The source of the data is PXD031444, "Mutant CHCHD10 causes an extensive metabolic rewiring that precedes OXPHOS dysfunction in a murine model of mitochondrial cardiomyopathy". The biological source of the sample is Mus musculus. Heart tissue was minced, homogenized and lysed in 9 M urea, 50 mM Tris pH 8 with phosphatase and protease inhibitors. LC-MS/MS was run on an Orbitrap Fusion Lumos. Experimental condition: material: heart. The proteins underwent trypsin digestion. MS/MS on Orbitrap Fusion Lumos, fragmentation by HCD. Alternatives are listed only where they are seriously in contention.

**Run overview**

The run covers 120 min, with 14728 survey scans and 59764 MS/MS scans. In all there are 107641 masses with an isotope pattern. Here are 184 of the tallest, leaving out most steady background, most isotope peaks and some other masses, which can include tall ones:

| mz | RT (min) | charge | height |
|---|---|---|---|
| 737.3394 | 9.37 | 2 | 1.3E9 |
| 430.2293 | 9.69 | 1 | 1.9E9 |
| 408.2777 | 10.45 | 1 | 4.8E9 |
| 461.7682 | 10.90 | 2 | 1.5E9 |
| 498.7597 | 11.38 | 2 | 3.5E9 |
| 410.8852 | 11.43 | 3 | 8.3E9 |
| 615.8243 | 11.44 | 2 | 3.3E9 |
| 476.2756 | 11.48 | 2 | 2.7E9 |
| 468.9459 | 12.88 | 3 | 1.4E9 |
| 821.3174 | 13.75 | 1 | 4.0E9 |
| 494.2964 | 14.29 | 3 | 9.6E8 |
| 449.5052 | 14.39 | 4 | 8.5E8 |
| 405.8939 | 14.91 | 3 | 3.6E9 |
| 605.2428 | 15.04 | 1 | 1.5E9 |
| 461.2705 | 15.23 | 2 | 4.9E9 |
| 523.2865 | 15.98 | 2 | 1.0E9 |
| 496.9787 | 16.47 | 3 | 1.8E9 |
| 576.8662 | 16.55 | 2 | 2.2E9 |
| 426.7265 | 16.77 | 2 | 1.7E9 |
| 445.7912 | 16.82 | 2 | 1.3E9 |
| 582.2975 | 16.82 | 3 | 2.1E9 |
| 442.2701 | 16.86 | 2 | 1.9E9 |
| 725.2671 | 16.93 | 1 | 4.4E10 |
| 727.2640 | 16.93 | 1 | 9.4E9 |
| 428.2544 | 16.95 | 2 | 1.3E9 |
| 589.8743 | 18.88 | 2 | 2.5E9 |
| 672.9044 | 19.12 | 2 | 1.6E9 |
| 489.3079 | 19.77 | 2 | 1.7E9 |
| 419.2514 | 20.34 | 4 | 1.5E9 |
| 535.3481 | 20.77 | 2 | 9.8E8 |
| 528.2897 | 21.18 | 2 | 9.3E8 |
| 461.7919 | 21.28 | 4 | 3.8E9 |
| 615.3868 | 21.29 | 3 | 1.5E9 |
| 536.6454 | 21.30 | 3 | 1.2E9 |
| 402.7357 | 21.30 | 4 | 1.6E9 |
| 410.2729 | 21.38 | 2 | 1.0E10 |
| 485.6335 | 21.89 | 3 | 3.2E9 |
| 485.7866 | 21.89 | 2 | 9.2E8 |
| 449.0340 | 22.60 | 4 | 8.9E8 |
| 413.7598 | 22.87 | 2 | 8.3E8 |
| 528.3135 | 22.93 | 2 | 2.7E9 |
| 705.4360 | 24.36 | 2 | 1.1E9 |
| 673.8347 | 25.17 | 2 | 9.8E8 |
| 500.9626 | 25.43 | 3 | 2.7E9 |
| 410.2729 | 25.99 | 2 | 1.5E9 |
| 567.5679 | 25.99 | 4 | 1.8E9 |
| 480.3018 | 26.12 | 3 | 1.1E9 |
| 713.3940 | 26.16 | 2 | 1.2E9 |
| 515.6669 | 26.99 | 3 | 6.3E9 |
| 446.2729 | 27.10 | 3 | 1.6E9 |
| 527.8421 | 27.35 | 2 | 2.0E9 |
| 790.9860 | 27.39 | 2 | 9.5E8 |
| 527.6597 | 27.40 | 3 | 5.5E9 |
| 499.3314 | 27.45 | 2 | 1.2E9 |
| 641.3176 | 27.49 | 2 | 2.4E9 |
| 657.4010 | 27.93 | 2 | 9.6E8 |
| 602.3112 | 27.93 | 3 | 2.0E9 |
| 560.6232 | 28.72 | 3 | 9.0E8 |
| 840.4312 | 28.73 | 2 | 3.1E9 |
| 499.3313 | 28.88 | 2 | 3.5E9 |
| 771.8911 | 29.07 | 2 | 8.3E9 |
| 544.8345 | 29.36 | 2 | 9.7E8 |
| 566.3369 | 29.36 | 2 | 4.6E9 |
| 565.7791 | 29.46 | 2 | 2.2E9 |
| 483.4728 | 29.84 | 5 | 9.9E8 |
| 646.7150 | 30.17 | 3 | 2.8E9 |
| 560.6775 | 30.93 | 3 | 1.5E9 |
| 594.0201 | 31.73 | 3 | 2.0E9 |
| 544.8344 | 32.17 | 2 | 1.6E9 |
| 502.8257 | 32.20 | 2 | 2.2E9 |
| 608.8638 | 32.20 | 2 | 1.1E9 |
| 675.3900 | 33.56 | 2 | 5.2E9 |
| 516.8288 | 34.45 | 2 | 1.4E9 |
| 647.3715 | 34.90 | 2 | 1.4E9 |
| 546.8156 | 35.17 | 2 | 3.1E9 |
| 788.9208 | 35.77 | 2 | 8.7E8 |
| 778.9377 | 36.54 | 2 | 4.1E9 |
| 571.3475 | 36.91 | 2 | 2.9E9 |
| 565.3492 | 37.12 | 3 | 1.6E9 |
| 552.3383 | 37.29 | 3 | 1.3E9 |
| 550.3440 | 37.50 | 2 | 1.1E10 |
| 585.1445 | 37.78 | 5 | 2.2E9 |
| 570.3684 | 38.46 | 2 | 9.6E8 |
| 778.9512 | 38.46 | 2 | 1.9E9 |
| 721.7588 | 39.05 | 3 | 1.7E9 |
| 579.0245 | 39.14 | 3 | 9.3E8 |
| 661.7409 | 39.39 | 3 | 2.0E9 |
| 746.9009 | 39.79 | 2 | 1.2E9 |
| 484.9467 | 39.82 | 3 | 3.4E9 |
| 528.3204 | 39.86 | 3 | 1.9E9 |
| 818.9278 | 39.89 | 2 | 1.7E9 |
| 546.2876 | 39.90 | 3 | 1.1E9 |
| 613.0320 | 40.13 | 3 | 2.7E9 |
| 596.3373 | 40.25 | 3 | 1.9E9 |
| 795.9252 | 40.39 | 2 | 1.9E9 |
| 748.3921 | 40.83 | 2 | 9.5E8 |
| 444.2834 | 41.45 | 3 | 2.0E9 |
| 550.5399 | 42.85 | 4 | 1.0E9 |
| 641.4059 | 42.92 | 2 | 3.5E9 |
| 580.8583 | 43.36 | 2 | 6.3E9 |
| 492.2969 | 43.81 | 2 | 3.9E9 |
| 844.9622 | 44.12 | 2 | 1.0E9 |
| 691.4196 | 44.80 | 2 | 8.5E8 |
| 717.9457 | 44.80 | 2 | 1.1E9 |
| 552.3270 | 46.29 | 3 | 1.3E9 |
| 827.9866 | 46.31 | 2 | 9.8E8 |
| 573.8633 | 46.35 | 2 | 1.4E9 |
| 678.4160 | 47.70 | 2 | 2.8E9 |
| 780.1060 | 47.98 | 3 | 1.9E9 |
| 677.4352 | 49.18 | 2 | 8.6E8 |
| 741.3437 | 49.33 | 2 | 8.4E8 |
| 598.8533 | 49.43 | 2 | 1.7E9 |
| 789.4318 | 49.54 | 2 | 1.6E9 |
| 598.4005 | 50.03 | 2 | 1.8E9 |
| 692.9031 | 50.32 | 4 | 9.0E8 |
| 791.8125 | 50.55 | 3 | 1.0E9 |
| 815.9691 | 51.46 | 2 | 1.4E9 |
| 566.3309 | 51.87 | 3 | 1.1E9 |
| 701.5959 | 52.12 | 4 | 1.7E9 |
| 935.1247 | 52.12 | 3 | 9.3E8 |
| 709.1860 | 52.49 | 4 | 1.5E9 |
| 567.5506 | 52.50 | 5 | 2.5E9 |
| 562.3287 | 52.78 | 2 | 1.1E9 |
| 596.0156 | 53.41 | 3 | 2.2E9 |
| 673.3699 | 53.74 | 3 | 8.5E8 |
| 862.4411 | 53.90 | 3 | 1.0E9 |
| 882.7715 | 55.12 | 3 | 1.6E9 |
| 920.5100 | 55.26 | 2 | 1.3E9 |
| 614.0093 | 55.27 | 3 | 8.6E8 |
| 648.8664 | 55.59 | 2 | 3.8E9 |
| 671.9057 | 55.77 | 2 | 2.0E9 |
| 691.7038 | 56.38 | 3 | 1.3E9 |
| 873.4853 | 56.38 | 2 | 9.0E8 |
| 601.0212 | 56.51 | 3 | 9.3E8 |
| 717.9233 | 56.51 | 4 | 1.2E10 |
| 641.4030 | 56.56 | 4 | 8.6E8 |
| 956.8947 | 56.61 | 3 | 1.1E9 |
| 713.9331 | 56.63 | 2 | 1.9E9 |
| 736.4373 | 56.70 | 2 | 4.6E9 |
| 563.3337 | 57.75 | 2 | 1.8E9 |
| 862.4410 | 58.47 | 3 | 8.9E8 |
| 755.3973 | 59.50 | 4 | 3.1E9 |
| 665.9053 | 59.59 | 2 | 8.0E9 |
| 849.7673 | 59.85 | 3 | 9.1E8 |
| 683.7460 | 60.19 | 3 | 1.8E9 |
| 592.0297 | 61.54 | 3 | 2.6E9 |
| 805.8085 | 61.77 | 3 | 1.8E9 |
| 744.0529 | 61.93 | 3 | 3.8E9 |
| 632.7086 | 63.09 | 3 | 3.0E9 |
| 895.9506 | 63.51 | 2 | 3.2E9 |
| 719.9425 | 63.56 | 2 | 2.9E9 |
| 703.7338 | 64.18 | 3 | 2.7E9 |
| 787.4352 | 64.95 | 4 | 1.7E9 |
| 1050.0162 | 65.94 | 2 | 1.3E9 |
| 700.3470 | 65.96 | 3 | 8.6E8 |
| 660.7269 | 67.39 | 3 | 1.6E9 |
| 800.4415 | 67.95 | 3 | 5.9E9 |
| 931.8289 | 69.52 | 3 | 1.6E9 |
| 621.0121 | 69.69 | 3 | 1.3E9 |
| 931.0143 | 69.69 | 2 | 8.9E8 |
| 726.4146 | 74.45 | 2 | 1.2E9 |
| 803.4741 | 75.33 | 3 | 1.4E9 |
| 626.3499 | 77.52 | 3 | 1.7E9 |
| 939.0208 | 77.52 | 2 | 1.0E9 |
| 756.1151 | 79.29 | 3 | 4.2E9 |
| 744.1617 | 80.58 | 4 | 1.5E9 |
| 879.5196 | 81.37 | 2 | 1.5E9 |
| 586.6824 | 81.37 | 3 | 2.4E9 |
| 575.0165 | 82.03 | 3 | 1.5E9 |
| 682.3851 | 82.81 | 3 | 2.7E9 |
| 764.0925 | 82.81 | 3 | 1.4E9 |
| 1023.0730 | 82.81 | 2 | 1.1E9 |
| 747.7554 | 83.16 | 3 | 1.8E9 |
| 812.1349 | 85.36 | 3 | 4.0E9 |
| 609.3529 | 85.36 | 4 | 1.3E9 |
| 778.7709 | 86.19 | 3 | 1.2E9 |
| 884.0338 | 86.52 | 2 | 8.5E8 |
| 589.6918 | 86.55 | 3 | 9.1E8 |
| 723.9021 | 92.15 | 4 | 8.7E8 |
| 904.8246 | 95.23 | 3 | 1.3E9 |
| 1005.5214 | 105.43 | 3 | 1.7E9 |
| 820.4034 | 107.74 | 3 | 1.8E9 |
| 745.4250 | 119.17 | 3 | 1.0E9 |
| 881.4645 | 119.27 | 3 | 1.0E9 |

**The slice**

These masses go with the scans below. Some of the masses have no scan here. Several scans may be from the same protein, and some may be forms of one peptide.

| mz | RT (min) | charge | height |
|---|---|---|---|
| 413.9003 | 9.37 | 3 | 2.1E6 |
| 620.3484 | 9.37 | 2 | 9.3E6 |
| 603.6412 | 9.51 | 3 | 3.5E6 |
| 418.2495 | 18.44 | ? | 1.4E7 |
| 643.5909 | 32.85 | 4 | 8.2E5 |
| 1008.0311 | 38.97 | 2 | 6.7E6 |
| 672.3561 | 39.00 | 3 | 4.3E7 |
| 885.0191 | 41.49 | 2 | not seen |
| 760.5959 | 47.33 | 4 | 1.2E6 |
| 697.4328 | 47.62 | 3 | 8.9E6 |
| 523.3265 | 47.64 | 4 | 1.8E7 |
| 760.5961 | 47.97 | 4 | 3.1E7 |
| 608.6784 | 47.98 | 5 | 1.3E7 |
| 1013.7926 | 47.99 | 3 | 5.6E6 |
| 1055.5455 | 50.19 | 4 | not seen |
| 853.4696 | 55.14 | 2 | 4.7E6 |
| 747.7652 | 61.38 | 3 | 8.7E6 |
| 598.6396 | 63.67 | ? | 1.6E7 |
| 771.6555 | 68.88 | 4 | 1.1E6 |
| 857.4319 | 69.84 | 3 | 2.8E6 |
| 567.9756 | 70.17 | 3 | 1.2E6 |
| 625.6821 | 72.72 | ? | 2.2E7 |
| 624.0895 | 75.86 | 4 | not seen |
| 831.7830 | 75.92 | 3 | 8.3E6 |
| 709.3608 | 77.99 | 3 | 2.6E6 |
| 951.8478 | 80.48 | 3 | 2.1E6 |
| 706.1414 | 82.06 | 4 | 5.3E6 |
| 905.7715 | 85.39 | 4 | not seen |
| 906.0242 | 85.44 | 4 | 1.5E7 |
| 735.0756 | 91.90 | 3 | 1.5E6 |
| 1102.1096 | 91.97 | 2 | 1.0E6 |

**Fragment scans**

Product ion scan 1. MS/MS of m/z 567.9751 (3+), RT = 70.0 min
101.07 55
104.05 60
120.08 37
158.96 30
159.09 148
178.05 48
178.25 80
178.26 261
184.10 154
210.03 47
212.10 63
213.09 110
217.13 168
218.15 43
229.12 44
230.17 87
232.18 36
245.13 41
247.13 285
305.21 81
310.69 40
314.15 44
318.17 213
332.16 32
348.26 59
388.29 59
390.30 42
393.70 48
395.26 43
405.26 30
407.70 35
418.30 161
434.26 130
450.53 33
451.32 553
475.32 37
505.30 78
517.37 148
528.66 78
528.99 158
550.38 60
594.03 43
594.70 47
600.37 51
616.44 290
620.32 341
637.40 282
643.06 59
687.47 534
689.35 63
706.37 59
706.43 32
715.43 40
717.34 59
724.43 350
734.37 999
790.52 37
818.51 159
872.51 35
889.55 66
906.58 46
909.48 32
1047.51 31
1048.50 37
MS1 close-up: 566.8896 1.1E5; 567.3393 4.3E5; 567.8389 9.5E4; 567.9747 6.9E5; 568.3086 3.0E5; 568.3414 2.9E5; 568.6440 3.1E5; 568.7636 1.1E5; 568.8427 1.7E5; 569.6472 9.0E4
Explained peaks: y1 +K[TMTpro] = 451.32, y2 +W = 637.40, y3 +S = 724.43, b1 +[TMTpro]-E = 434.26, b2 +A = 505.30, b3 +D = 620.32, b4 +N = 734.37, y2-NH3^2+ = 310.69, b4-NH3 = 717.34, b7-H2O = 1047.51, b7-NH3 = 1048.50, a4 = 706.37, int. NP = 212.10, int. PF-CO = 217.13, int. PF = 245.13, int. PFS-H2O = 314.15, int. PFS = 332.16, immonium F = 120.08, immonium W = 159.09, intact tag = 305.21
Call: [TMTpro]-EADNPFSWK[TMTpro]
Confidence: 0.99
Protein: Solute carrier family 12 member 7 (Slc12a7, Q9WVL3)

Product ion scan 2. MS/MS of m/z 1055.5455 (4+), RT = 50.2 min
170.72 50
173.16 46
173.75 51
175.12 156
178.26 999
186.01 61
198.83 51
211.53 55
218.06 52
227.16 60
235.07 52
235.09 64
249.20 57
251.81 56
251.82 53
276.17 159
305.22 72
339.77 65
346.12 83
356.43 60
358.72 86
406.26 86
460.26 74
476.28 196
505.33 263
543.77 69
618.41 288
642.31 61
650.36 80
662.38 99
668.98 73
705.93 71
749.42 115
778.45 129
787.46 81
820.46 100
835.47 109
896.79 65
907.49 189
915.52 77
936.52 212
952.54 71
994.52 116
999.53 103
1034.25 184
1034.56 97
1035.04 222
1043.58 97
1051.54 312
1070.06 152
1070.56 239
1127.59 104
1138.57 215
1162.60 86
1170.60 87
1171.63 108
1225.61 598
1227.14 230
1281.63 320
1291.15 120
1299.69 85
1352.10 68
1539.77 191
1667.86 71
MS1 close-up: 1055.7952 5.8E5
Explained peaks: y1 +R = 175.12, y2 +T = 276.17, y4 +TV = 476.28, y6 +SV = 662.38, y7 +S = 749.42, y8 +A = 820.46, y9 +S = 907.49, y10 +S = 994.52, y11 +G = 1051.54, y12 +S = 1138.57, y13 +S = 1225.61, y17 = 1539.77, b1 +[TMTpro]-T = 406.26, b2 +V = 505.33, b3 +L = 618.41, b4 +C[Carbamidomethyl] = 778.45, b5 +G = 835.47, b6 +T = 936.52, b9 +C[Carbamidomethyl]GQ = 1281.63, b15^2+ = 1070.06, b18^2+ +GGA = 1162.60, int. C[Carbamidomethyl]G = 218.06, int. C[Carbamidomethyl]GQ = 346.12, intact tag = 305.22, b15^2+ M+1 = 1070.56
Call: [TMTpro]-TVLC[Carbamidomethyl]GTC[Carbamidomethyl]GQPADK[TMTpro]AAGGAGAQVGGSISSGSSASSVTVTR isolated at M+1
Confidence: 0.95
Protein: Prelamin-A/C (Lmna, P48678)

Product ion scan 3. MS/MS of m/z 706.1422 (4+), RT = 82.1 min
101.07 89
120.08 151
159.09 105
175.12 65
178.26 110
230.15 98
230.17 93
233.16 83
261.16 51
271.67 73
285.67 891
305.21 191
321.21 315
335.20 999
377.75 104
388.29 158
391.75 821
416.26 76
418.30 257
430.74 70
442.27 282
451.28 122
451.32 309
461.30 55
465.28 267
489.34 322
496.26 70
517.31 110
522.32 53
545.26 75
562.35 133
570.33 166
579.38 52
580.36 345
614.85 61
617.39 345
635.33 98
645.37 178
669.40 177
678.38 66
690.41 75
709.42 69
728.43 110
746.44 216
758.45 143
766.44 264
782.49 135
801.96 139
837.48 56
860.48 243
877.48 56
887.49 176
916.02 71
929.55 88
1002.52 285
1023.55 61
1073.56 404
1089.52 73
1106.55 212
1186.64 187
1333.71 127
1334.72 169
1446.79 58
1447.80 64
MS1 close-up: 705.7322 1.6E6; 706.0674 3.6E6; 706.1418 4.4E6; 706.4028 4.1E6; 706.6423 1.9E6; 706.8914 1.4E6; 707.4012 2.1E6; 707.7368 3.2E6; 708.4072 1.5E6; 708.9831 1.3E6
Explained peaks: y1 +K[TMTpro] = 451.32, y2 +E = 580.36, y3 +W = 766.44, y5 +EQ = 1023.55, y6^2+ +K[TMTpro] = 728.43, y7^2+ +F = 801.96, y9^2+ +DL = 916.02, b1 +[TMTpro]-L = 418.30, b2 +A = 489.34, b3 +Q = 617.39, b4 +E = 746.44, b5 +N = 860.48, b7 +MD = 1106.55, y2-H2O = 562.35, y4-NH3 = 877.48, b7-NH3 = 1089.52, int. K[TMTpro]EQ = 690.41, int. FK[TMTpro]E = 709.42, int. FK[TMTpro]EQ = 837.48, immonium Q = 101.07, immonium F = 120.08, immonium W = 159.09, intact tag = 305.21
Call: [TMTpro]-LAQENMDLFK[TMTpro]EQWEK[TMTpro]
Confidence: 0.99
Protein: Catenin alpha-1 (Ctnna1, P26231)
Another precursor seems to contribute: [TMTpro]-HQVLFIADEIQTGLAR (3+), giving y1 = 175.12, y4 = 416.26, y5 = 517.31, b2 = 570.33, y6 = 645.37, b3 = 669.40, y7 = 758.45, b4 = 782.49, y8 = 887.49, b5 = 929.55, y9 = 1002.52, y10 = 1073.56, y11 = 1186.64, y12 = 1333.71, y13 = 1446.79

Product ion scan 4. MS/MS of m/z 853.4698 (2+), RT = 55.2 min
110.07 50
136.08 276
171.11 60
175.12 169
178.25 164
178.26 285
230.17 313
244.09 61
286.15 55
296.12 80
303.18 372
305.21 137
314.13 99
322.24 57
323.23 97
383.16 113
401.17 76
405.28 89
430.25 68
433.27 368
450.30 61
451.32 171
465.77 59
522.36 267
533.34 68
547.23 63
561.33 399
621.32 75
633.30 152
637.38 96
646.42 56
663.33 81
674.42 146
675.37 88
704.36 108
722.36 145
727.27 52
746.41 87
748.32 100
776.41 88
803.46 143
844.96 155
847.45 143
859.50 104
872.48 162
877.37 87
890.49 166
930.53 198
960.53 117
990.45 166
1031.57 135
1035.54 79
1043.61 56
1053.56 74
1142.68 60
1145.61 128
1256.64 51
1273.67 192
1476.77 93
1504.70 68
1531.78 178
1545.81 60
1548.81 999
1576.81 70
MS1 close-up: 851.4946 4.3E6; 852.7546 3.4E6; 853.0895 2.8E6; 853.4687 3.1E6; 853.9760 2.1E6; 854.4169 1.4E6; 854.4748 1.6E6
Explained peaks: y1 +R = 175.12, y6 = 663.33, y7 +I = 776.41, y8 +A = 847.45, y9 +L = 960.53, y10 +A = 1031.57, y11 +N = 1145.61, y12 +Q = 1273.67, b1 +[TMTpro]-Q = 433.27, b2 +Q = 561.33, b3 +N = 675.37, b4 +A = 746.41, b5 +L = 859.50, b6 +A = 930.53, b7 +I = 1043.61, b8 +V = 1142.68, y5-NH3 = 547.23, y12-NH3 = 1256.64, a1 = 405.28, a2 = 533.34, parent-NH3^2+ = 844.96, intact tag = 305.21
Call: [TMTpro]-QQNALAIVNSGMR
Confidence: 0.99
Protein: Aldehyde oxidase 1 (Aox1, O54754)

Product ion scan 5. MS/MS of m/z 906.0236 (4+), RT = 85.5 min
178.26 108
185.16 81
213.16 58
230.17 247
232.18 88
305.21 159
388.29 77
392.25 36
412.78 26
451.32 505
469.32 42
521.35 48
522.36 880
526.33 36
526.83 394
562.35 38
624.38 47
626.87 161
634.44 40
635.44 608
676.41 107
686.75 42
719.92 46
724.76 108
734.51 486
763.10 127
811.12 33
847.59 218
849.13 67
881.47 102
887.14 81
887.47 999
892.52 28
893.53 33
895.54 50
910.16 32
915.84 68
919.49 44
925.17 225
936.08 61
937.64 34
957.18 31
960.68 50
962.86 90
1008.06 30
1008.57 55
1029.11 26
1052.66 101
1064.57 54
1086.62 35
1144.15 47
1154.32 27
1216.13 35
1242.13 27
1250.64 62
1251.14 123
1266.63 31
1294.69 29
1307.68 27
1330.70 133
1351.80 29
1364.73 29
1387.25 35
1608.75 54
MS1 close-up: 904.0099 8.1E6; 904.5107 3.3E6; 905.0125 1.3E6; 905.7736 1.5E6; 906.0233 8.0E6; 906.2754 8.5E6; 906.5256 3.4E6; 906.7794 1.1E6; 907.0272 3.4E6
Explained peaks: y1 +K[TMTpro] = 451.32, y2 +A = 522.36, y3 +L = 635.44, y4 +V = 734.51, y5 +I = 847.59, y6 +I = 960.68, b1 +[TMTpro]-S = 392.25, b2^2+ +K[TMTpro] = 412.78, b3 +L = 937.64, b3^2+ = 469.32, b4 +D = 1052.66, b4^2+ = 526.83, b5^2+ +A = 562.35, b6^2+ +E = 626.87, b7^2+ +V = 676.41, b8^2+ +S = 719.92, b9^2+ +K[TMTpro] = 936.08, b9^3+ = 624.38, b10^2+ +W = 1029.11, b11^2+ +D = 1086.62, b11^3+ = 724.76, b12^2+ +D = 1144.15, b12^3+ = 763.10, b14^3+ +SG = 811.12, b15^3+ +N = 849.13, b16^2+ +D = 1330.70, b16^3+ = 887.47, b17^2+ +I = 1387.25, b17^3+ = 925.17, b18^3+ +I = 962.86, int. IV-CO = 185.16, int. IV = 213.16, intact tag = 305.21
Call: [TMTpro]-SK[TMTpro]LDAEVSK[TMTpro]WDDSGNDIIVLAK[TMTpro] isolated at M+1
Confidence: 0.99
Protein: Catenin alpha-1 (Ctnna1, P26231)

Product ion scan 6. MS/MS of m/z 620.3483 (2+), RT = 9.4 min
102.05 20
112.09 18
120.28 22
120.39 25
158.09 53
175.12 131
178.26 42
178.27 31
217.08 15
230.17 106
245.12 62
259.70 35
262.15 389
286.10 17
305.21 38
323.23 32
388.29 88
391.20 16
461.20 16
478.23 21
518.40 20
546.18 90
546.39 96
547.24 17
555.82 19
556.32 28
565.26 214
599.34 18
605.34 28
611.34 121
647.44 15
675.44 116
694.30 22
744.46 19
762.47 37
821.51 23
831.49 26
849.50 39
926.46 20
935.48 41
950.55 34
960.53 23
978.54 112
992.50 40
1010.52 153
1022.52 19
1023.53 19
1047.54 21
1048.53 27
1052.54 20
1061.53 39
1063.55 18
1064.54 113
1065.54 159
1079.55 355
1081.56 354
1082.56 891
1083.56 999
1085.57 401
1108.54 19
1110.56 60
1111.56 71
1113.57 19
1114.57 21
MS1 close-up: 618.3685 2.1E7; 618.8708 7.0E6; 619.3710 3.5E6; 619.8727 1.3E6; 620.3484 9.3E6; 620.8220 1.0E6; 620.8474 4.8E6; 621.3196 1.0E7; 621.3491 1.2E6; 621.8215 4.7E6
Explained peaks: y1 +R = 175.12, y2 +S = 262.15, y3 +E = 391.20, y4 +S = 478.23, y5 +S = 565.26, y6 +E = 694.30, b2 +[TMTpro]-KL = 546.39, b3 +E = 675.44, b4 +S = 762.47, b5 +S = 849.50, b6 +E = 978.54, y1-NH3 = 158.09, y2-NH3 = 245.12, y4-NH3 = 461.20, y5-H2O = 547.24, b4-H2O = 744.46, b5-H2O = 831.49, b6-H2O = 960.53, a2 = 518.40, a3 = 647.44, a5 = 821.51, a6 = 950.55, parent-H2O^2+ = 611.34, immonium E = 102.05, immonium R-NH3 = 112.09, intact tag = 305.21
Call: [TMTpro]-KLESSESR
Confidence: 0.85
Lower-ranked matches: K[TMTpro]LESSESR, 0.05
The fragments leave the site open.
Protein: Prelamin-A/C (Lmna, P48678)

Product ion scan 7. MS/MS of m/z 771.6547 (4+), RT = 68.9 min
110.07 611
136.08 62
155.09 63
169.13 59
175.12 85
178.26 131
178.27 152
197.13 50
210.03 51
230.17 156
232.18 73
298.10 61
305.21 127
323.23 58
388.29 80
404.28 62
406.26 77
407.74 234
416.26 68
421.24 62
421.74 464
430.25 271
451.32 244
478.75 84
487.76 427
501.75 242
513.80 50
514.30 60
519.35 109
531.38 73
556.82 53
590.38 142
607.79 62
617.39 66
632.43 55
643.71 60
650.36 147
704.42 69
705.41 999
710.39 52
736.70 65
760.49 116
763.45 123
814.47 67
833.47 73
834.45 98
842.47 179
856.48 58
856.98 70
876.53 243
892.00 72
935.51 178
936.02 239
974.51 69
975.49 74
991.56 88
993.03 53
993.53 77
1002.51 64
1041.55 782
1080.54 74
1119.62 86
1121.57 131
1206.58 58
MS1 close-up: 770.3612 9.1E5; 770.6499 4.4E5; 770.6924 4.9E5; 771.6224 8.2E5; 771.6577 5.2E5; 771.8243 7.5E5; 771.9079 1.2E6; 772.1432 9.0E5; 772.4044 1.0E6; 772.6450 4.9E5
Explained peaks: y1 +R = 175.12, y3 +LQ = 416.26, y5 +AY = 650.36, y6 +L = 763.45, y7 +L = 876.53, y8 +D = 991.56, y9 +Q = 1119.62, y11^2+ +C[Carbamidomethyl]K[TMTpro] = 856.48, y12^2+ +A = 892.00, y13^2+ +S = 935.51, y14^2+ +D = 993.03, y15^2+ +P = 1041.55, y16^2+ +C[Carbamidomethyl] = 1121.57, b1 +[TMTpro]-T = 406.26, b2 +I = 519.35, b3 +A = 590.38, b4 +D = 705.41, b5 +H = 842.47, b5^2+ = 421.74, b6 +C[Carbamidomethyl] = 1002.51, b6^2+ = 501.75, b8^2+ +PD = 607.79, b14^3+ = 736.70, y7-NH3^2+ = 430.25, a5 = 814.47, a6 = 974.51, int. HC[Carbamidomethyl] = 298.10, immonium H = 110.07, immonium Y = 136.08, intact tag = 305.21, y11^2+ M+1 = 856.98, y13^2+ M+1 = 936.02, y14^2+ M+1 = 993.53
Call: [TMTpro]-TIADHC[Carbamidomethyl]PDSAC[Carbamidomethyl]K[TMTpro]QDLLAYLQR
Confidence: 0.99
Protein: Catenin alpha-1 (Ctnna1, P26231)

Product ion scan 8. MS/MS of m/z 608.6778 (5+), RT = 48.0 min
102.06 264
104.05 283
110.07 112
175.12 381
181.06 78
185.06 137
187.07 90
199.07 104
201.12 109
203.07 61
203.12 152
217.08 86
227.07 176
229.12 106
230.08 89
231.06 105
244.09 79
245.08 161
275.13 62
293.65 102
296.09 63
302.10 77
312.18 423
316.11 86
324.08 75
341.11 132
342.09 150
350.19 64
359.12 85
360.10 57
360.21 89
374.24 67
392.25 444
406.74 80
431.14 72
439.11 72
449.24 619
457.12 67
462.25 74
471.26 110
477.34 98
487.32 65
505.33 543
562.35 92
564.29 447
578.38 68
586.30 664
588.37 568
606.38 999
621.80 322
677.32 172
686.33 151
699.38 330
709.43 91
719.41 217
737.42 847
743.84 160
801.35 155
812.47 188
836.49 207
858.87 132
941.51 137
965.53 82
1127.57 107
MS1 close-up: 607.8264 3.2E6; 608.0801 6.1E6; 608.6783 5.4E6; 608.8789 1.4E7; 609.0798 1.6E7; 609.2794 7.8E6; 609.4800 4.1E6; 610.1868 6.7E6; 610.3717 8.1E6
Explained peaks: y1 +R = 175.12, y2 +H = 312.18, y3 +H = 449.24, y4 +H = 586.30, y4^2+ = 293.65, y5 +L = 699.38, y5^2+ = 350.19, y6 +L = 812.47, y6^2+ = 406.74, y7 +E = 941.51, y7^2+ = 471.26, y9 +GE = 1127.57, y9^2+ = 564.29, y10^2+ +D = 621.80, y11^2+ +E = 686.33, y12^2+ +D = 743.84, y13^2+ +D = 801.35, y14^2+ +D = 858.87, b1 +[TMTpro]-S = 392.25, b2 +L = 505.33, b3 +T = 606.38, b4 +M = 737.42, b5 +V = 836.49, b6 +E = 965.53, y7-H2O^2+ = 462.25, y11-H2O^2+ = 677.32, b2-H2O = 487.32, b3-H2O = 588.37, b4-H2O = 719.41, a2 = 477.34, a3 = 578.38, a4 = 709.43, int. GE = 187.07, int. VE-CO = 201.12, int. DD-CO = 203.07, int. ED-CO = 217.08, int. ED-H2O = 227.07, int. VE = 229.12, int. DN = 230.08, int. DD = 231.06, int. NE = 244.09, int. ED = 245.08, int. HH = 275.13, int. EDG = 302.10, int. GEE = 316.11, int. EDN-H2O = 341.11, int. EDD-H2O = 342.09, int. EDN = 359.12, int. EDD = 360.10, int. EDGE = 431.14, immonium E = 102.06, immonium M = 104.05, immonium H = 110.07
Call: [TMTpro]-SLTMVEDNEDDDEDGEELLHHHR
Confidence: 0.99
Protein: Prelamin-A/C (Lmna, P48678)

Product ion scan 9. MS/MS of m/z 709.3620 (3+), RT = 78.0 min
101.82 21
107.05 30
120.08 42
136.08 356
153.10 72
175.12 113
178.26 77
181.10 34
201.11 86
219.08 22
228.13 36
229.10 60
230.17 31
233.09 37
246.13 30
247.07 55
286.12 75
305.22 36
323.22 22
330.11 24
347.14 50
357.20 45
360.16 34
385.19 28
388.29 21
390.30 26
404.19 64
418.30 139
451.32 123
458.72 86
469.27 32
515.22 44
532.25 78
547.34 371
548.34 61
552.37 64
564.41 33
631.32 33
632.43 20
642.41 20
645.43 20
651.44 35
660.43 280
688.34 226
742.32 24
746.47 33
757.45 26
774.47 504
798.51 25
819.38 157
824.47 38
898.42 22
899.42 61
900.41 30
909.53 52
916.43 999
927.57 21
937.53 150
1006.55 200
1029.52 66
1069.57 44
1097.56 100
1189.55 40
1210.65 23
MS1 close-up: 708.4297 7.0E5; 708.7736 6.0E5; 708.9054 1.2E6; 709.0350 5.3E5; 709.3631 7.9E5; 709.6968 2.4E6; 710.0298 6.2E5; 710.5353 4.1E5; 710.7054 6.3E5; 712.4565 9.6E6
Explained peaks: y1 +R = 175.12, y4 +GGD = 404.19, y5 +Q = 532.25, y6 +V = 631.32, y7 +G = 688.34, y8 +M = 819.38, y9 +P = 916.43, y9^2+ = 458.72, y10 +I = 1029.52, y11 +C[Carbamidomethyl] = 1189.55, b1 +[TMTpro]-L = 418.30, b2 +E = 547.34, b3 +L = 660.43, b4 +N = 774.47, b5 +Y = 937.53, b6 +C[Carbamidomethyl] = 1097.56, b7 +I = 1210.65, y5-NH3 = 515.22, y9-H2O = 898.42, b3-H2O = 642.41, b4-NH3 = 757.45, a1 = 390.30, a3 = 632.43, a4 = 746.47, a5 = 909.53, a6 = 1069.57, int. PM-CO = 201.11, int. LN = 228.13, int. PM = 229.10, int. PMG = 286.12, int. PMGV = 385.19, immonium Y = 136.08, intact tag = 305.22
Call: [TMTpro]-LELNYC[Carbamidomethyl]IPMGVQGGDR
Confidence: 0.99
Protein: Sorting and assembly machinery component 50 homolog (Samm50, Q8BGH2)

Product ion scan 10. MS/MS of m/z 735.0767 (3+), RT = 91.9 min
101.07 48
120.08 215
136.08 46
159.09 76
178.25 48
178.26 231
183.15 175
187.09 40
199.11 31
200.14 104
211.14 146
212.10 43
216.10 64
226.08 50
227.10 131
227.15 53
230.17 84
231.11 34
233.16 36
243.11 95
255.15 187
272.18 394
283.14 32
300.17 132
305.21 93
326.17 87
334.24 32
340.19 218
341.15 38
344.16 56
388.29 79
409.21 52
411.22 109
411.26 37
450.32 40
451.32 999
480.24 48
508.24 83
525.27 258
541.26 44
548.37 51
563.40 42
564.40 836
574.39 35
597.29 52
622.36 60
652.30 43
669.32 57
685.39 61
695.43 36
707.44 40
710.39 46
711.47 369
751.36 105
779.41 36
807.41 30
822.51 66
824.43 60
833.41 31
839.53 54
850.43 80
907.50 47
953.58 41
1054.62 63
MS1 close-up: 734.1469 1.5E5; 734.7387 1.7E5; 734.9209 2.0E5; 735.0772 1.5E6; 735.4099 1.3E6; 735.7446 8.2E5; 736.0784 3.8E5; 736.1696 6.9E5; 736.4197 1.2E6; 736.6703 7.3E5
Explained peaks: y1 +K[TMTpro] = 451.32, y2 +L = 564.40, y3 +F = 711.47, y4 +Q = 839.53, y5 +N = 953.58, y6 +T = 1054.62, b2 +WL = 300.17, b6 = 710.39, b7 +N = 824.43, y4-NH3 = 822.51, b7-NH3 = 807.41, a2 = 272.18, int. LP-CO = 183.15, int. PE-CO = 199.11, int. LP = 211.14, int. NP = 212.10, int. TN = 216.10, int. PE = 227.10, int. NQ = 243.11, int. PEV = 326.17, int. PLE = 340.19, int. NPE = 341.15, int. TNQ = 344.16, int. PLEA = 411.22, int. PLEAN = 525.27, int. PEVTN = 541.26, int. PEVTNQ = 669.32, immonium Q = 101.07, immonium F = 120.08, immonium W = 159.09, intact tag = 305.21
Call: WLPLEANPEVTNQFLK[TMTpro]
Confidence: 0.99
Protein: Ubiquitin carboxyl-terminal hydrolase isozyme L3 (Uchl3, Q9JKB1) (or a close relative)

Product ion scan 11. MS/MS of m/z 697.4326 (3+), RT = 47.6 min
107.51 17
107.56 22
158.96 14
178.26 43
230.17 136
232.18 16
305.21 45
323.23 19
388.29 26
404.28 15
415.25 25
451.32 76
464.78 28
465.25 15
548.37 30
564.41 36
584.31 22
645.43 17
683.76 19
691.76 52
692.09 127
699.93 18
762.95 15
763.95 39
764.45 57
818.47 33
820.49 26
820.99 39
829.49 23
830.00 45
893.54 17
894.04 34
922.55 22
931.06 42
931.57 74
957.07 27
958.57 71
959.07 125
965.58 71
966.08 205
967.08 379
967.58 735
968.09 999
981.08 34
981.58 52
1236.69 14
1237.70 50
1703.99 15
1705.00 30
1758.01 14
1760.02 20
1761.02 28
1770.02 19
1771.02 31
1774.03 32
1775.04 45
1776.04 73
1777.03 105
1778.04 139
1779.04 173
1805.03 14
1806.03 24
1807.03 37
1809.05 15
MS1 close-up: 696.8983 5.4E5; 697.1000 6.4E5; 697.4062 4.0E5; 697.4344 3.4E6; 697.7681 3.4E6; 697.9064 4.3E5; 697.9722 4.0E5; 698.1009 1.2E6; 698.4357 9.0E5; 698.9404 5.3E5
Explained peaks: y1 +K[TMTpro] = 451.32, y2 +L = 564.41, b1 +[TMTpro]-V = 404.28, b4 +REE = 818.47, b7^2+ +FK[TMTpro]E = 763.95, b8^2+ +L = 820.49, parent-NH3^3+ = 691.76, intact tag = 305.21, parent-NH3^3+ M+1 = 692.09, b7^2+ M+1 = 764.45, b8^2+ M+1 = 820.99
Call: [TMTpro]-VREEFK[TMTpro]ELK[TMTpro]
Confidence: 0.90
Protein: Prelamin-A/C (Lmna, P48678)

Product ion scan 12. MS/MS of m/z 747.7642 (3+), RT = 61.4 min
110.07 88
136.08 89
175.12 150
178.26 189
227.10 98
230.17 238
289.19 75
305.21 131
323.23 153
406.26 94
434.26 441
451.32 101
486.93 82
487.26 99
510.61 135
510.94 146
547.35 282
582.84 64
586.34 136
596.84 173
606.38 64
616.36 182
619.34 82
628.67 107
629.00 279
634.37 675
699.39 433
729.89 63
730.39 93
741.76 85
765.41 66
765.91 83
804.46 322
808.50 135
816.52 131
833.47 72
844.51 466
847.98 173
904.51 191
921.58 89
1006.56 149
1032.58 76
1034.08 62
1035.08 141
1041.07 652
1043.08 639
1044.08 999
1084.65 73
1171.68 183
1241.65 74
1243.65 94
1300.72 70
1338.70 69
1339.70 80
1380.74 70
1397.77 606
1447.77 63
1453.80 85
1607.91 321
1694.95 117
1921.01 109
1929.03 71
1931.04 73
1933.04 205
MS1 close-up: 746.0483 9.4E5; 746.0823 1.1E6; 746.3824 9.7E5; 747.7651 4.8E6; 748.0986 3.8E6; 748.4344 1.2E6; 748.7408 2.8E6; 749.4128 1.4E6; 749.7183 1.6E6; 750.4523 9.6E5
Explained peaks: y1 +R = 175.12, y4 +SNK[TMTpro] = 808.50, y5 +L = 921.58, y6 +Y = 1084.65, y7 +S = 1171.68, y7^2+ = 586.34, y8 +E = 1300.72, y9 +P = 1397.77, y9^2+ = 699.39, y11 +PL = 1607.91, y11^2+ = 804.46, y12 +S = 1694.95, y12^2+ = 847.98, y13^2+ +L = 904.51, b1 +[TMTpro]-E = 434.26, b2 +L = 547.35, b3 +S = 634.37, b5 +PL = 844.51, b13^2+ = 1034.08, y9-NH3 = 1380.74, b3-H2O = 616.36, a1 = 406.26, a3 = 606.38, a5 = 816.52, parent-H2O^3+ = 741.76, int. PE = 227.10, immonium Y = 136.08, intact tag = 305.21
Call: [TMTpro]-ELSPLPESYLSNK[TMTpro]R
Confidence: 0.99
Protein: Acyl-coenzyme A diphosphatase FITM2 (Fitm2, P59266)

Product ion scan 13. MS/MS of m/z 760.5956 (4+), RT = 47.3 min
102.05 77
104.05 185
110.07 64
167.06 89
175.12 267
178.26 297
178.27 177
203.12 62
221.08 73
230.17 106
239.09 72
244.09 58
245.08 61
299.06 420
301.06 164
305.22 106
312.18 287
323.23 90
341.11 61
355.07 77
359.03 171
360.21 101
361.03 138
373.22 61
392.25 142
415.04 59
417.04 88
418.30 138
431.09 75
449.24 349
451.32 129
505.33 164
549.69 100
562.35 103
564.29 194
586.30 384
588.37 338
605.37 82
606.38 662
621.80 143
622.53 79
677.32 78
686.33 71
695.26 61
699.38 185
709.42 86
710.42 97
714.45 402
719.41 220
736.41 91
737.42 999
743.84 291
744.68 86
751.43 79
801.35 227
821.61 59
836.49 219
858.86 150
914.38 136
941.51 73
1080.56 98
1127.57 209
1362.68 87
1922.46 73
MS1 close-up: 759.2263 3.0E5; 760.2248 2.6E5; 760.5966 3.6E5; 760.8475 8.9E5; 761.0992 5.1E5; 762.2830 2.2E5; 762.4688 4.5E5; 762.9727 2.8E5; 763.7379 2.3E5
Same neutral mass as scan 8, in a different charge state. Recurring here: scan 8's y7, y9, y9^2+, y10^2+, y11^2+, y12^2+, y13^2+ and y14^2+.
Explained peaks: y1 +R = 175.12, y2 +H = 312.18, y3 +H = 449.24, y4 +H = 586.30, y5 +L = 699.38, y7 +EL = 941.51, y9 +GE = 1127.57, y9^2+ = 564.29, y10^2+ +D = 621.80, y11^2+ +E = 686.33, y12^2+ +D = 743.84, y13^2+ +D = 801.35, y14^2+ +D = 858.86, b1 +[TMTpro]-S = 392.25, b2 +L = 505.33, b3 +T = 606.38, b4 +M = 737.42, b5 +V = 836.49, b7 +ED = 1080.56, y11-H2O^2+ = 677.32, y15-H2O^2+ = 914.38, b3-H2O = 588.37, b4-H2O = 719.41, a4 = 709.42, int. NE = 244.09, int. ED = 245.08, immonium E = 102.05, immonium M = 104.05, immonium H = 110.07, intact tag = 305.22
Call: [TMTpro]-SLTMVEDNEDDDEDGEELLHHHR
Confidence: 0.99
Protein: Prelamin-A/C (Lmna, P48678)

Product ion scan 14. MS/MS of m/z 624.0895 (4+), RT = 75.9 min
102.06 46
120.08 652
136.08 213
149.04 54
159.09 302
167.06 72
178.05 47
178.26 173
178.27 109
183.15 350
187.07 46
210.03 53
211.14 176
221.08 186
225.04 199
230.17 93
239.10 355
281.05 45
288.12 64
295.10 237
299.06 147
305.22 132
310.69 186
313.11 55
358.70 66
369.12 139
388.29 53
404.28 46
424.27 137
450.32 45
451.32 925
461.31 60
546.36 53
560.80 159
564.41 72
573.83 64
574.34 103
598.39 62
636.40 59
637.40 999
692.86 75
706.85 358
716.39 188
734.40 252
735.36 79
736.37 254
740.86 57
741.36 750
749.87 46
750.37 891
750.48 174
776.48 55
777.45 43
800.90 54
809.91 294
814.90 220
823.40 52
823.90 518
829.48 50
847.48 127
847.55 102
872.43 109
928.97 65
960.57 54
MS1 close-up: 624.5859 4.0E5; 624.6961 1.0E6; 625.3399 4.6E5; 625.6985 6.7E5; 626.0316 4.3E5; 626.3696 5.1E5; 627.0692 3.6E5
Explained peaks: y1 +K[TMTpro] = 451.32, y2 +W = 637.40, y3 +L = 750.48, y4 +P = 847.55, y4^2+ = 424.27, b8^2+ = 560.80, b10^2+ +EY = 706.85, b11^2+ +S = 750.37, b12^2+ +F = 823.90, b13^2+ +P = 872.43, b14^2+ +L = 928.97, y2-NH3^2+ = 310.69, b11-H2O^2+ = 741.36, b12-H2O^2+ = 814.90, int. PL-CO = 183.15, int. PL = 211.14, int. SAE = 288.12, immonium E = 102.06, immonium F = 120.08, immonium Y = 136.08, immonium W = 159.09, intact tag = 305.22
Call: [TMTpro]-ETDRGVSAEYSFPLWK[TMTpro]
Confidence: 0.90
Protein: Sorting and assembly machinery component 50 homolog (Samm50, Q8BGH2)

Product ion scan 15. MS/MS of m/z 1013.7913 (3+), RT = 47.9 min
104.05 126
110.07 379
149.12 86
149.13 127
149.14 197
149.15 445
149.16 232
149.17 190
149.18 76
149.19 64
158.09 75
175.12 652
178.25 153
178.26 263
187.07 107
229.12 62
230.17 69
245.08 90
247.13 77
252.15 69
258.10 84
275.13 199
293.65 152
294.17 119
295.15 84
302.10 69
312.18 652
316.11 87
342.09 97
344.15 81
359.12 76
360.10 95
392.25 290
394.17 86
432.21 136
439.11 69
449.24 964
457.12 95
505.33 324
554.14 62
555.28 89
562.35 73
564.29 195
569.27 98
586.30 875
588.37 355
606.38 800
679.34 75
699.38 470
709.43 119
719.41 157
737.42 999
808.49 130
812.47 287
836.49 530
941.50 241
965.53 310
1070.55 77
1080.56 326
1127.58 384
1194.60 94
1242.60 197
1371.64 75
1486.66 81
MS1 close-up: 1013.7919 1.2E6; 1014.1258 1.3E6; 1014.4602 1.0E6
The same neutral mass as scan 8, at another charge and at about the same time. Recurring here: that scan's y3, y4, y4^2+, y5, y6, y7, y9 and y9^2+.
Explained peaks: y1 +R = 175.12, y2 +H = 312.18, y3 +H = 449.24, y4 +H = 586.30, y4^2+ = 293.65, y5 +L = 699.38, y6 +L = 812.47, y7 +E = 941.50, y8 +E = 1070.55, y9 +G = 1127.58, y9^2+ = 564.29, y10 +D = 1242.60, y11 +E = 1371.64, b1 +[TMTpro]-S = 392.25, b2 +L = 505.33, b3 +T = 606.38, b4 +M = 737.42, b5 +V = 836.49, b6 +E = 965.53, b7 +D = 1080.56, b8 +N = 1194.60, y1-NH3 = 158.09, y2-H2O = 294.17, y2-NH3 = 295.15, y3-NH3 = 432.21, y4-NH3 = 569.27, y9-H2O^2+ = 555.28, b3-H2O = 588.37, b4-H2O = 719.41, a4 = 709.43, a5 = 808.49, int. GE = 187.07, int. VE = 229.12, int. ED = 245.08, int. HH-CO = 247.13, int. HH = 275.13, int. EDG = 302.10, int. GEE = 316.11, int. EDD-H2O = 342.09, int. VED = 344.15, int. EDN = 359.12, int. EDD = 360.10, immonium M = 104.05, immonium H = 110.07
Call: [TMTpro]-SLTMVEDNEDDDEDGEELLHHHR
Confidence: 0.99
Protein: Prelamin-A/C (Lmna, P48678)

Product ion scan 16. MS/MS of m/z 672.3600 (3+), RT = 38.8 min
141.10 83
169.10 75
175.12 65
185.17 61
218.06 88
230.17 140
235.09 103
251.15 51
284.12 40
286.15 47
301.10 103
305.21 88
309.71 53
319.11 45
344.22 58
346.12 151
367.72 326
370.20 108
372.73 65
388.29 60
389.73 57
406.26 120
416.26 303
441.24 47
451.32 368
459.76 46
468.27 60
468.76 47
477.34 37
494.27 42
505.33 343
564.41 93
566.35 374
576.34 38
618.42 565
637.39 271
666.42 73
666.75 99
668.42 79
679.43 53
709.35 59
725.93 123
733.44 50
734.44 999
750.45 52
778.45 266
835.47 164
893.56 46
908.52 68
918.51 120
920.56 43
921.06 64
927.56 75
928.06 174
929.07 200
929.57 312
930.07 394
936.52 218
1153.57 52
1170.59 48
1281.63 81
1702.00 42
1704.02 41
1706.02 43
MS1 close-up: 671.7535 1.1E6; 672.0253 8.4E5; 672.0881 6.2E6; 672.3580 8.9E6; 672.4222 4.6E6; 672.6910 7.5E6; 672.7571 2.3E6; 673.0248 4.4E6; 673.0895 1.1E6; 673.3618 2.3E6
Explained peaks: y1 +K[TMTpro] = 451.32, y2 +D = 566.35, y3 +A = 637.39, y4 +P = 734.44, y4^2+ = 367.72, b1 +[TMTpro]-T = 406.26, b2 +V = 505.33, b3 +L = 618.42, b4 +C[Carbamidomethyl] = 778.45, b5 +G = 835.47, b6 +T = 936.52, b8 +C[Carbamidomethyl]G = 1153.57, b9 +Q = 1281.63, b6-H2O = 918.51, a2 = 477.34, a4 = 750.45, a6 = 908.52, int. PA-CO = 141.10, int. PA = 169.10, int. C[Carbamidomethyl]G = 218.06, int. PAD = 284.12, int. C[Carbamidomethyl]GT-H2O = 301.10, int. C[Carbamidomethyl]GT = 319.11, int. C[Carbamidomethyl]GQ = 346.12, intact tag = 305.21
Call: [TMTpro]-TVLC[Carbamidomethyl]GTC[Carbamidomethyl]GQPADK[TMTpro]
Confidence: 0.99
Protein: Prelamin-A/C (Lmna, P48678)

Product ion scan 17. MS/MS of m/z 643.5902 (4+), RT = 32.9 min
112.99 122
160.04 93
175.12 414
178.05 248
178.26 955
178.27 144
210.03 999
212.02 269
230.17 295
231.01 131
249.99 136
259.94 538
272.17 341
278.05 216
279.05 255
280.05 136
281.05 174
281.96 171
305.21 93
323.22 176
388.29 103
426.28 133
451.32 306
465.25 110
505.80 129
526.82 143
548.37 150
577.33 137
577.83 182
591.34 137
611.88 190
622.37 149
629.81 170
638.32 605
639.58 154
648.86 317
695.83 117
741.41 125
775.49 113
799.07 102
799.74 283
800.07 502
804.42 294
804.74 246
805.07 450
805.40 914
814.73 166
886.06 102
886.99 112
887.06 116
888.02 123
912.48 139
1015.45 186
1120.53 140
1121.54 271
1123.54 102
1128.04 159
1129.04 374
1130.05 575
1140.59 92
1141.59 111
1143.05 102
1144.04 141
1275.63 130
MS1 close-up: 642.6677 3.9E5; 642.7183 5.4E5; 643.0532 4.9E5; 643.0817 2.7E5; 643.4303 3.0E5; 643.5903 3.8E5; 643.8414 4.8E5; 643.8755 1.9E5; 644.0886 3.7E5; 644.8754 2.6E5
Explained peaks: y1 +R = 175.12, y7^2+ = 465.25, y10 +QSM = 1275.63, y10^2+ = 638.32, y11^2+ +D = 695.83, b2^2+ +[TMTpro]-NK[TMTpro] = 426.28, b4^2+ +SN = 526.82, b5^2+ +E = 591.34, b6^2+ +D = 648.86, b15^3+ = 799.74, y5-NH3 = 741.41, y7-NH3 = 912.48, y10-NH3^2+ = 629.81, intact tag = 305.21, b15^3+ M+1 = 800.07
Call: [TMTpro]-NK[TMTpro]SNEDQSMGNWQIRR
Confidence: 0.90
Protein: Prelamin-A/C (Lmna, P48678)

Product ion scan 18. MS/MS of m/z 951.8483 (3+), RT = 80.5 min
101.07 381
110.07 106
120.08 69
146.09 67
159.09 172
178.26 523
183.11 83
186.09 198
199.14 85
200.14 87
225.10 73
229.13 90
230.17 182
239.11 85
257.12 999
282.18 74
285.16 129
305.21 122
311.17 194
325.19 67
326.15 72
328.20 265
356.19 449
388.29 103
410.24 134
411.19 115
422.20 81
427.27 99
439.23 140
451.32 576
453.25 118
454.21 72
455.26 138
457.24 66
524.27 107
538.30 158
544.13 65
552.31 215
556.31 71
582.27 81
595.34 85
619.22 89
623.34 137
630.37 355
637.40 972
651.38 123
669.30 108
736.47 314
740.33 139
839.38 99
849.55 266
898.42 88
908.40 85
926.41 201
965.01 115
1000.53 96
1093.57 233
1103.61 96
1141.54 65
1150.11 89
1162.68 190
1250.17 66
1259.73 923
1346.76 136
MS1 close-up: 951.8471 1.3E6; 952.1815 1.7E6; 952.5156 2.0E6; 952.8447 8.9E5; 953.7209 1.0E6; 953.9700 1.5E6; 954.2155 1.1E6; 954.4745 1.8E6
Explained peaks: y1 +K[TMTpro] = 451.32, y2 +W = 637.40, y3 +V = 736.47, y4 +L = 849.55, y7 +PTD = 1162.68, y8 +P = 1259.73, y8^2+ = 630.37, y9 +S = 1346.76, b3 +AGQ = 257.12, b4 +V = 356.19, b5 +V = 455.26, b6 +T = 556.31, b3-H2O = 239.11, b6-H2O = 538.30, b7-H2O = 651.38, a2 = 101.07, a3 = 229.13, a4 = 328.20, a5 = 427.27, int. GQ = 186.09, int. VV = 199.14, int. HS = 225.10, int. GQV = 285.16, int. THS = 326.15, int. PPTD = 411.19, int. PPTDL = 524.27, int. PPTDLV = 623.34, immonium H = 110.07, immonium W = 159.09, intact tag = 305.21
Call: AGQVVTIWASGAGATHSPPTDLVWK[TMTpro]
Confidence: 0.90
Protein: Prelamin-A/C (Lmna, P48678)

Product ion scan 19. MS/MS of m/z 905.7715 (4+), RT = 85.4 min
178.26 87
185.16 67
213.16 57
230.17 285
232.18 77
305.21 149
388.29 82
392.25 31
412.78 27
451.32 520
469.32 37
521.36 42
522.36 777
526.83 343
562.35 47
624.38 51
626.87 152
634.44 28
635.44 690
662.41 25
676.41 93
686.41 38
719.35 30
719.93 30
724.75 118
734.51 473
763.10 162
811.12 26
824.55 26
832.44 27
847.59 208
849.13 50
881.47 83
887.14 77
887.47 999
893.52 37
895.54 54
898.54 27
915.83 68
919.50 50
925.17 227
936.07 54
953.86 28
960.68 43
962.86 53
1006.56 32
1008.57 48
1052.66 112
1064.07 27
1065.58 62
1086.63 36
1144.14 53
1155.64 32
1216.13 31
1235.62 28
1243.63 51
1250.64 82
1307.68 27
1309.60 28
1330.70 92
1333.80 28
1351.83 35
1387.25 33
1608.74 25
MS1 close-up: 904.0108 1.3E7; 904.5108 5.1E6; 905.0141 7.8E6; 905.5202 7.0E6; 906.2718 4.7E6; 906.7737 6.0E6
Explained peaks: y1 +K[TMTpro] = 451.32, y2 +A = 522.36, y3 +L = 635.44, y4 +V = 734.51, y5 +I = 847.59, y6 +I = 960.68, y10 = 1333.80, b1 +[TMTpro]-S = 392.25, b2 +K[TMTpro] = 824.55, b2^2+ = 412.78, b3^2+ +L = 469.32, b4 +D = 1052.66, b4^2+ = 526.83, b5^2+ +A = 562.35, b6^2+ +E = 626.87, b7^2+ +V = 676.41, b8^2+ +S = 719.93, b9^2+ +K[TMTpro] = 936.07, b9^3+ = 624.38, b10^3+ +W = 686.41, b11^2+ +D = 1086.63, b11^3+ = 724.75, b12^2+ +D = 1144.14, b12^3+ = 763.10, b14^3+ +SG = 811.12, b15^3+ +N = 849.13, b16^2+ +D = 1330.70, b16^3+ = 887.47, b17^2+ +I = 1387.25, b17^3+ = 925.17, b18^3+ +I = 962.86, int. IV-CO = 185.16, int. IV = 213.16, intact tag = 305.21
Call: [TMTpro]-SK[TMTpro]LDAEVSK[TMTpro]WDDSGNDIIVLAK[TMTpro]
Confidence: 0.99
Protein: Catenin alpha-1 (Ctnna1, P26231)

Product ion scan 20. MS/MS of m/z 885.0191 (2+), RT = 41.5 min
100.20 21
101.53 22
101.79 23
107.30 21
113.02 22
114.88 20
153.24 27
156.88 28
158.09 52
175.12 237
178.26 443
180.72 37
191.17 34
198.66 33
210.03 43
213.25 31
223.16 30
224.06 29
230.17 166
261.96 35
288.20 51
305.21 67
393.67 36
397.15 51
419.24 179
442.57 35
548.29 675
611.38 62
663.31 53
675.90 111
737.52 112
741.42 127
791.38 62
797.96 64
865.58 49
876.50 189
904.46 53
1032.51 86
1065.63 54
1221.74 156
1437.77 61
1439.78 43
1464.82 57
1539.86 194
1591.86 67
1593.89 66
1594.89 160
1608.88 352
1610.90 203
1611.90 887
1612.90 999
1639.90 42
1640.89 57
Explained peaks: y1 +R = 175.12, y2 +L = 288.20, y3 +M = 419.24, y4 +E = 548.29, y5 +D = 663.31, y6 +Q = 791.38, y7 +L = 904.46, y8 +Q = 1032.51, b1 +[TMTpro]-K[TMTpro] = 737.52, b2 +Q = 865.58, b5 +LQD = 1221.74, b5^2+ = 611.38, b6^2+ +E = 675.90, b7^2+ +M = 741.42, b8^2+ +L = 797.96, y1-NH3 = 158.09, parent-NH3^2+ = 876.50, intact tag = 305.21
Call: [TMTpro]-K[TMTpro]QLQDEMLR
Confidence: 0.99
Protein: Prelamin-A/C (Lmna, P48678)

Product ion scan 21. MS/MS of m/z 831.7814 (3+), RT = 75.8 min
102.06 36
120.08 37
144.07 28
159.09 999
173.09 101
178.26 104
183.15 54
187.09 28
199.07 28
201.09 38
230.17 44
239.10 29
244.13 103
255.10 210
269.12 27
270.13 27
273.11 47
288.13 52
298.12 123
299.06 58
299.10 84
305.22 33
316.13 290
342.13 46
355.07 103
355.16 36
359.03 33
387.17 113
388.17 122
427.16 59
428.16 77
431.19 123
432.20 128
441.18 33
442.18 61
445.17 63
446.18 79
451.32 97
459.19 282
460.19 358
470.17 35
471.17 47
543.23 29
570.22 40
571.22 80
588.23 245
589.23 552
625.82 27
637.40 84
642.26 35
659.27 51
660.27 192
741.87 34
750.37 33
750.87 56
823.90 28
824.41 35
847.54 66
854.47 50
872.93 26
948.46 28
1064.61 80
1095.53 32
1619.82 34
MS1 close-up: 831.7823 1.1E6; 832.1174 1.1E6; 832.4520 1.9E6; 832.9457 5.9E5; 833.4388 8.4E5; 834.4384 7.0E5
The same neutral mass as scan 14, in a different charge state and at about the same time. Shared peaks include scan 14's b11^2+, b12^2+, y1, y2 and y4.
Explained peaks: y1 +K[TMTpro] = 451.32, y2 +W = 637.40, y4 +PL = 847.54, b11^2+ = 750.37, b12^2+ +F = 823.90, y6-NH3 = 1064.61, int. GVS = 244.13, immonium E = 102.06, immonium F = 120.08, immonium W = 159.09, intact tag = 305.22, b11^2+ M+1 = 750.87, b12^2+ M+1 = 824.41
Call: [TMTpro]-ETDRGVSAEYSFPLWK[TMTpro]
Confidence: 0.90
Protein: Sorting and assembly machinery component 50 homolog (Samm50, Q8BGH2)

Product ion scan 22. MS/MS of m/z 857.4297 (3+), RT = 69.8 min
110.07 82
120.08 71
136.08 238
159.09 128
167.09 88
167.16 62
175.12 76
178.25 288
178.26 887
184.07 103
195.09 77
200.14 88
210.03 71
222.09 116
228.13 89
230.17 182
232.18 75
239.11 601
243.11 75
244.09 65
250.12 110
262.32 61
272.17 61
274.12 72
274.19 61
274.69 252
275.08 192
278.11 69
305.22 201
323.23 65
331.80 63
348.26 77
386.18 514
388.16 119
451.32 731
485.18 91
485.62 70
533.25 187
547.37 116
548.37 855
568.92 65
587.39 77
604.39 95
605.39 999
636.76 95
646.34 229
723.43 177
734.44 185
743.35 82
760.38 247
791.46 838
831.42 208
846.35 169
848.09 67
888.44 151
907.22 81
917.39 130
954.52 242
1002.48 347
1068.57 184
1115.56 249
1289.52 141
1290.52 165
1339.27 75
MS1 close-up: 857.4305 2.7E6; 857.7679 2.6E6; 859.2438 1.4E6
Explained peaks: y1 +K[TMTpro] = 451.32, y2 +P = 548.37, y2^2+ = 274.69, y3 +G = 605.39, y4 +E = 734.44, y5 +G = 791.46, y6 +Y = 954.52, y7 +N = 1068.57, b2 +TH = 239.11, b3 +F = 386.18, b4 +F = 533.25, b5 +L = 646.34, b6 +N = 760.38, b7 +A = 831.42, b8 +G = 888.44, b9 +N = 1002.48, b10 +L = 1115.56, b6-NH3 = 743.35, int. LN-CO = 200.14, int. LN = 228.13, int. NAG = 243.11, int. GEG = 244.09, int. NY-CO = 250.12, int. LC[Carbamidomethyl] = 274.12, int. C[Carbamidomethyl]N = 275.08, int. NY = 278.11, int. NLC[Carbamidomethyl] = 388.16, immonium H = 110.07, immonium F = 120.08, immonium Y = 136.08, intact tag = 305.22
Call: THFFLNAGNLC[Carbamidomethyl]NLNYGEGPK[TMTpro]
Confidence: 0.99
Protein: Sorting and assembly machinery component 50 homolog (Samm50, Q8BGH2)

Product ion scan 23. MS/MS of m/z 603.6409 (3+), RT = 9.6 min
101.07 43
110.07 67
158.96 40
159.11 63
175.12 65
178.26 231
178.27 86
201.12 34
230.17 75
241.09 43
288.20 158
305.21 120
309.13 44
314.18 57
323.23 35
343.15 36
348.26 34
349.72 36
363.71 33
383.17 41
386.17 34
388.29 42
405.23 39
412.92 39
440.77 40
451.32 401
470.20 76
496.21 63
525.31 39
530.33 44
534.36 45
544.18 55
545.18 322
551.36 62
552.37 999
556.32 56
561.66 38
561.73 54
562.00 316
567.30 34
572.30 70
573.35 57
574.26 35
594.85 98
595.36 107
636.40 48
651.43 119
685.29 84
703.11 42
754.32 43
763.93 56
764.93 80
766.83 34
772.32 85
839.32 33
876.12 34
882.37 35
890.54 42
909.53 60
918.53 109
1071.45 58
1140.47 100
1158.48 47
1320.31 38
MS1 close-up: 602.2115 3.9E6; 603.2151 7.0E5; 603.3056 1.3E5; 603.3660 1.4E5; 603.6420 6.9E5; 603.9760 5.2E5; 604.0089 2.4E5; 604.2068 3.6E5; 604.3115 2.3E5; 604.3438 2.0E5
Explained peaks: y1 +K[TMTpro] = 451.32, y2 +T = 552.37, y3 +V = 651.43, y7 = 909.53, b4 = 383.17, b5 +S = 470.20, b7 +SQ = 685.29, b7^2+ = 343.15, b8 +S = 772.32, b12 = 1071.45, b13 +S = 1158.48, y2-H2O = 534.36, b8-H2O = 754.32, b9-H2O = 882.37, b13-H2O = 1140.47, int. VT = 201.12, immonium Q = 101.07, immonium H = 110.07, intact tag = 305.21
Call: ASSHSSQSQGGGSVTK[TMTpro]
Confidence: 0.99
Protein: Prelamin-A/C (Lmna, P48678)

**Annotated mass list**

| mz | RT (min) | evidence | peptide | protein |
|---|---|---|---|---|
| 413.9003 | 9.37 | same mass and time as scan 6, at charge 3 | [TMTpro]-KLESSESR (site uncertain) | Lmna |
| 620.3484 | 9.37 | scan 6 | [TMTpro]-KLESSESR (site uncertain) | Lmna |
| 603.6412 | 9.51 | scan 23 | ASSHSSQSQGGGSVTK[TMTpro] | Lmna |
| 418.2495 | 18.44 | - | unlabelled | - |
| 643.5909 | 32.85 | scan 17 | [TMTpro]-NK[TMTpro]SNEDQSMGNWQIRR | Lmna |
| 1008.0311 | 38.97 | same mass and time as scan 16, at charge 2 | [TMTpro]-TVLC[Carbamidomethyl]GTC[Carbamidomethyl]GQPADK[TMTpro] | Lmna |
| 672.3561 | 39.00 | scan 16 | [TMTpro]-TVLC[Carbamidomethyl]GTC[Carbamidomethyl]GQPADK[TMTpro] | Lmna |
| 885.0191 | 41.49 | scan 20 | [TMTpro]-K[TMTpro]QLQDEMLR | Lmna |
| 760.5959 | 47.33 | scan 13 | [TMTpro]-SLTMVEDNEDDDEDGEELLHHHR | Lmna |
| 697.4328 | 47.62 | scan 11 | [TMTpro]-VREEFK[TMTpro]ELK[TMTpro] | Lmna |
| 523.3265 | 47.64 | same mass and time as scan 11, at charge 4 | [TMTpro]-VREEFK[TMTpro]ELK[TMTpro] | Lmna |
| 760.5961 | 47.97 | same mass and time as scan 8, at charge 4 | [TMTpro]-SLTMVEDNEDDDEDGEELLHHHR | Lmna |
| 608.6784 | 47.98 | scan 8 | [TMTpro]-SLTMVEDNEDDDEDGEELLHHHR | Lmna |
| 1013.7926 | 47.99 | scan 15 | [TMTpro]-SLTMVEDNEDDDEDGEELLHHHR | Lmna |
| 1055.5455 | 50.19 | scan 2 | [TMTpro]-TVLC[Carbamidomethyl]GTC[Carbamidomethyl]GQPADK[TMTpro]AAGGAGAQVGGSISSGSSASSVTVTR isolated at M+1 | Lmna |
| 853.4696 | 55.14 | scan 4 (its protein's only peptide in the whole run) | [TMTpro]-QQNALAIVNSGMR | Aox1 (rests on one peptide) |
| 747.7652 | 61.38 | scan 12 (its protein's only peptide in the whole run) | [TMTpro]-ELSPLPESYLSNK[TMTpro]R | Fitm2 (rests on one peptide) |
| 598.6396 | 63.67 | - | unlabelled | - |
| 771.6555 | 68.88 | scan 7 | [TMTpro]-TIADHC[Carbamidomethyl]PDSAC[Carbamidomethyl]K[TMTpro]QDLLAYLQR | Ctnna1 |
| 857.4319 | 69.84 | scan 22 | THFFLNAGNLC[Carbamidomethyl]NLNYGEGPK[TMTpro] | Samm50 |
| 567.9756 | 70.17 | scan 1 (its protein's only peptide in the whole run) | [TMTpro]-EADNPFSWK[TMTpro] | Slc12a7 (rests on one peptide) |
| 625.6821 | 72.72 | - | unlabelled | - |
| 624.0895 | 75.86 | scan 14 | [TMTpro]-ETDRGVSAEYSFPLWK[TMTpro] | Samm50 |
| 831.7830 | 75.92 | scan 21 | [TMTpro]-ETDRGVSAEYSFPLWK[TMTpro] | Samm50 |
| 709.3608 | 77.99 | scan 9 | [TMTpro]-LELNYC[Carbamidomethyl]IPMGVQGGDR | Samm50 |
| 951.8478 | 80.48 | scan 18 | AGQVVTIWASGAGATHSPPTDLVWK[TMTpro] | Lmna |
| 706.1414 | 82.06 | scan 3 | [TMTpro]-LAQENMDLFK[TMTpro]EQWEK[TMTpro] | Ctnna1 |
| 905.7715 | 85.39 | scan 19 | [TMTpro]-SK[TMTpro]LDAEVSK[TMTpro]WDDSGNDIIVLAK[TMTpro] | Ctnna1 |
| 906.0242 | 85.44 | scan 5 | [TMTpro]-SK[TMTpro]LDAEVSK[TMTpro]WDDSGNDIIVLAK[TMTpro] isolated at M+1 | Ctnna1 |
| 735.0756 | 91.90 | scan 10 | WLPLEANPEVTNQFLK[TMTpro] | Uchl3 (or a close relative) |
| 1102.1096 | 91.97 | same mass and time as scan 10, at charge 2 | WLPLEANPEVTNQFLK[TMTpro] | Uchl3 (or a close relative) |

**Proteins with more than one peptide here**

- Scans 2, 6, 8, 11, 13, 15, 16, 17, 18, 20 and 23: 9 peptides of Prelamin-A/C (Lmna, P48678). These scans cover residues 109-117, 181-189, 402-417, 420-427, 456-471, 491-515, 546-568 and 587-625 of its 665 residues.
- Scans 3, 5, 7 and 19: 3 peptides of Catenin alpha-1 (Ctnna1, P26231). These scans cover residues 479-493, 696-717 and 762-782 of its 906 residues.
- Scans 9, 14, 21 and 22: 3 peptides of Sorting and assembly machinery component 50 homolog (Samm50, Q8BGH2). These scans cover residues 206-221, 393-412 and 440-455 of its 469 residues.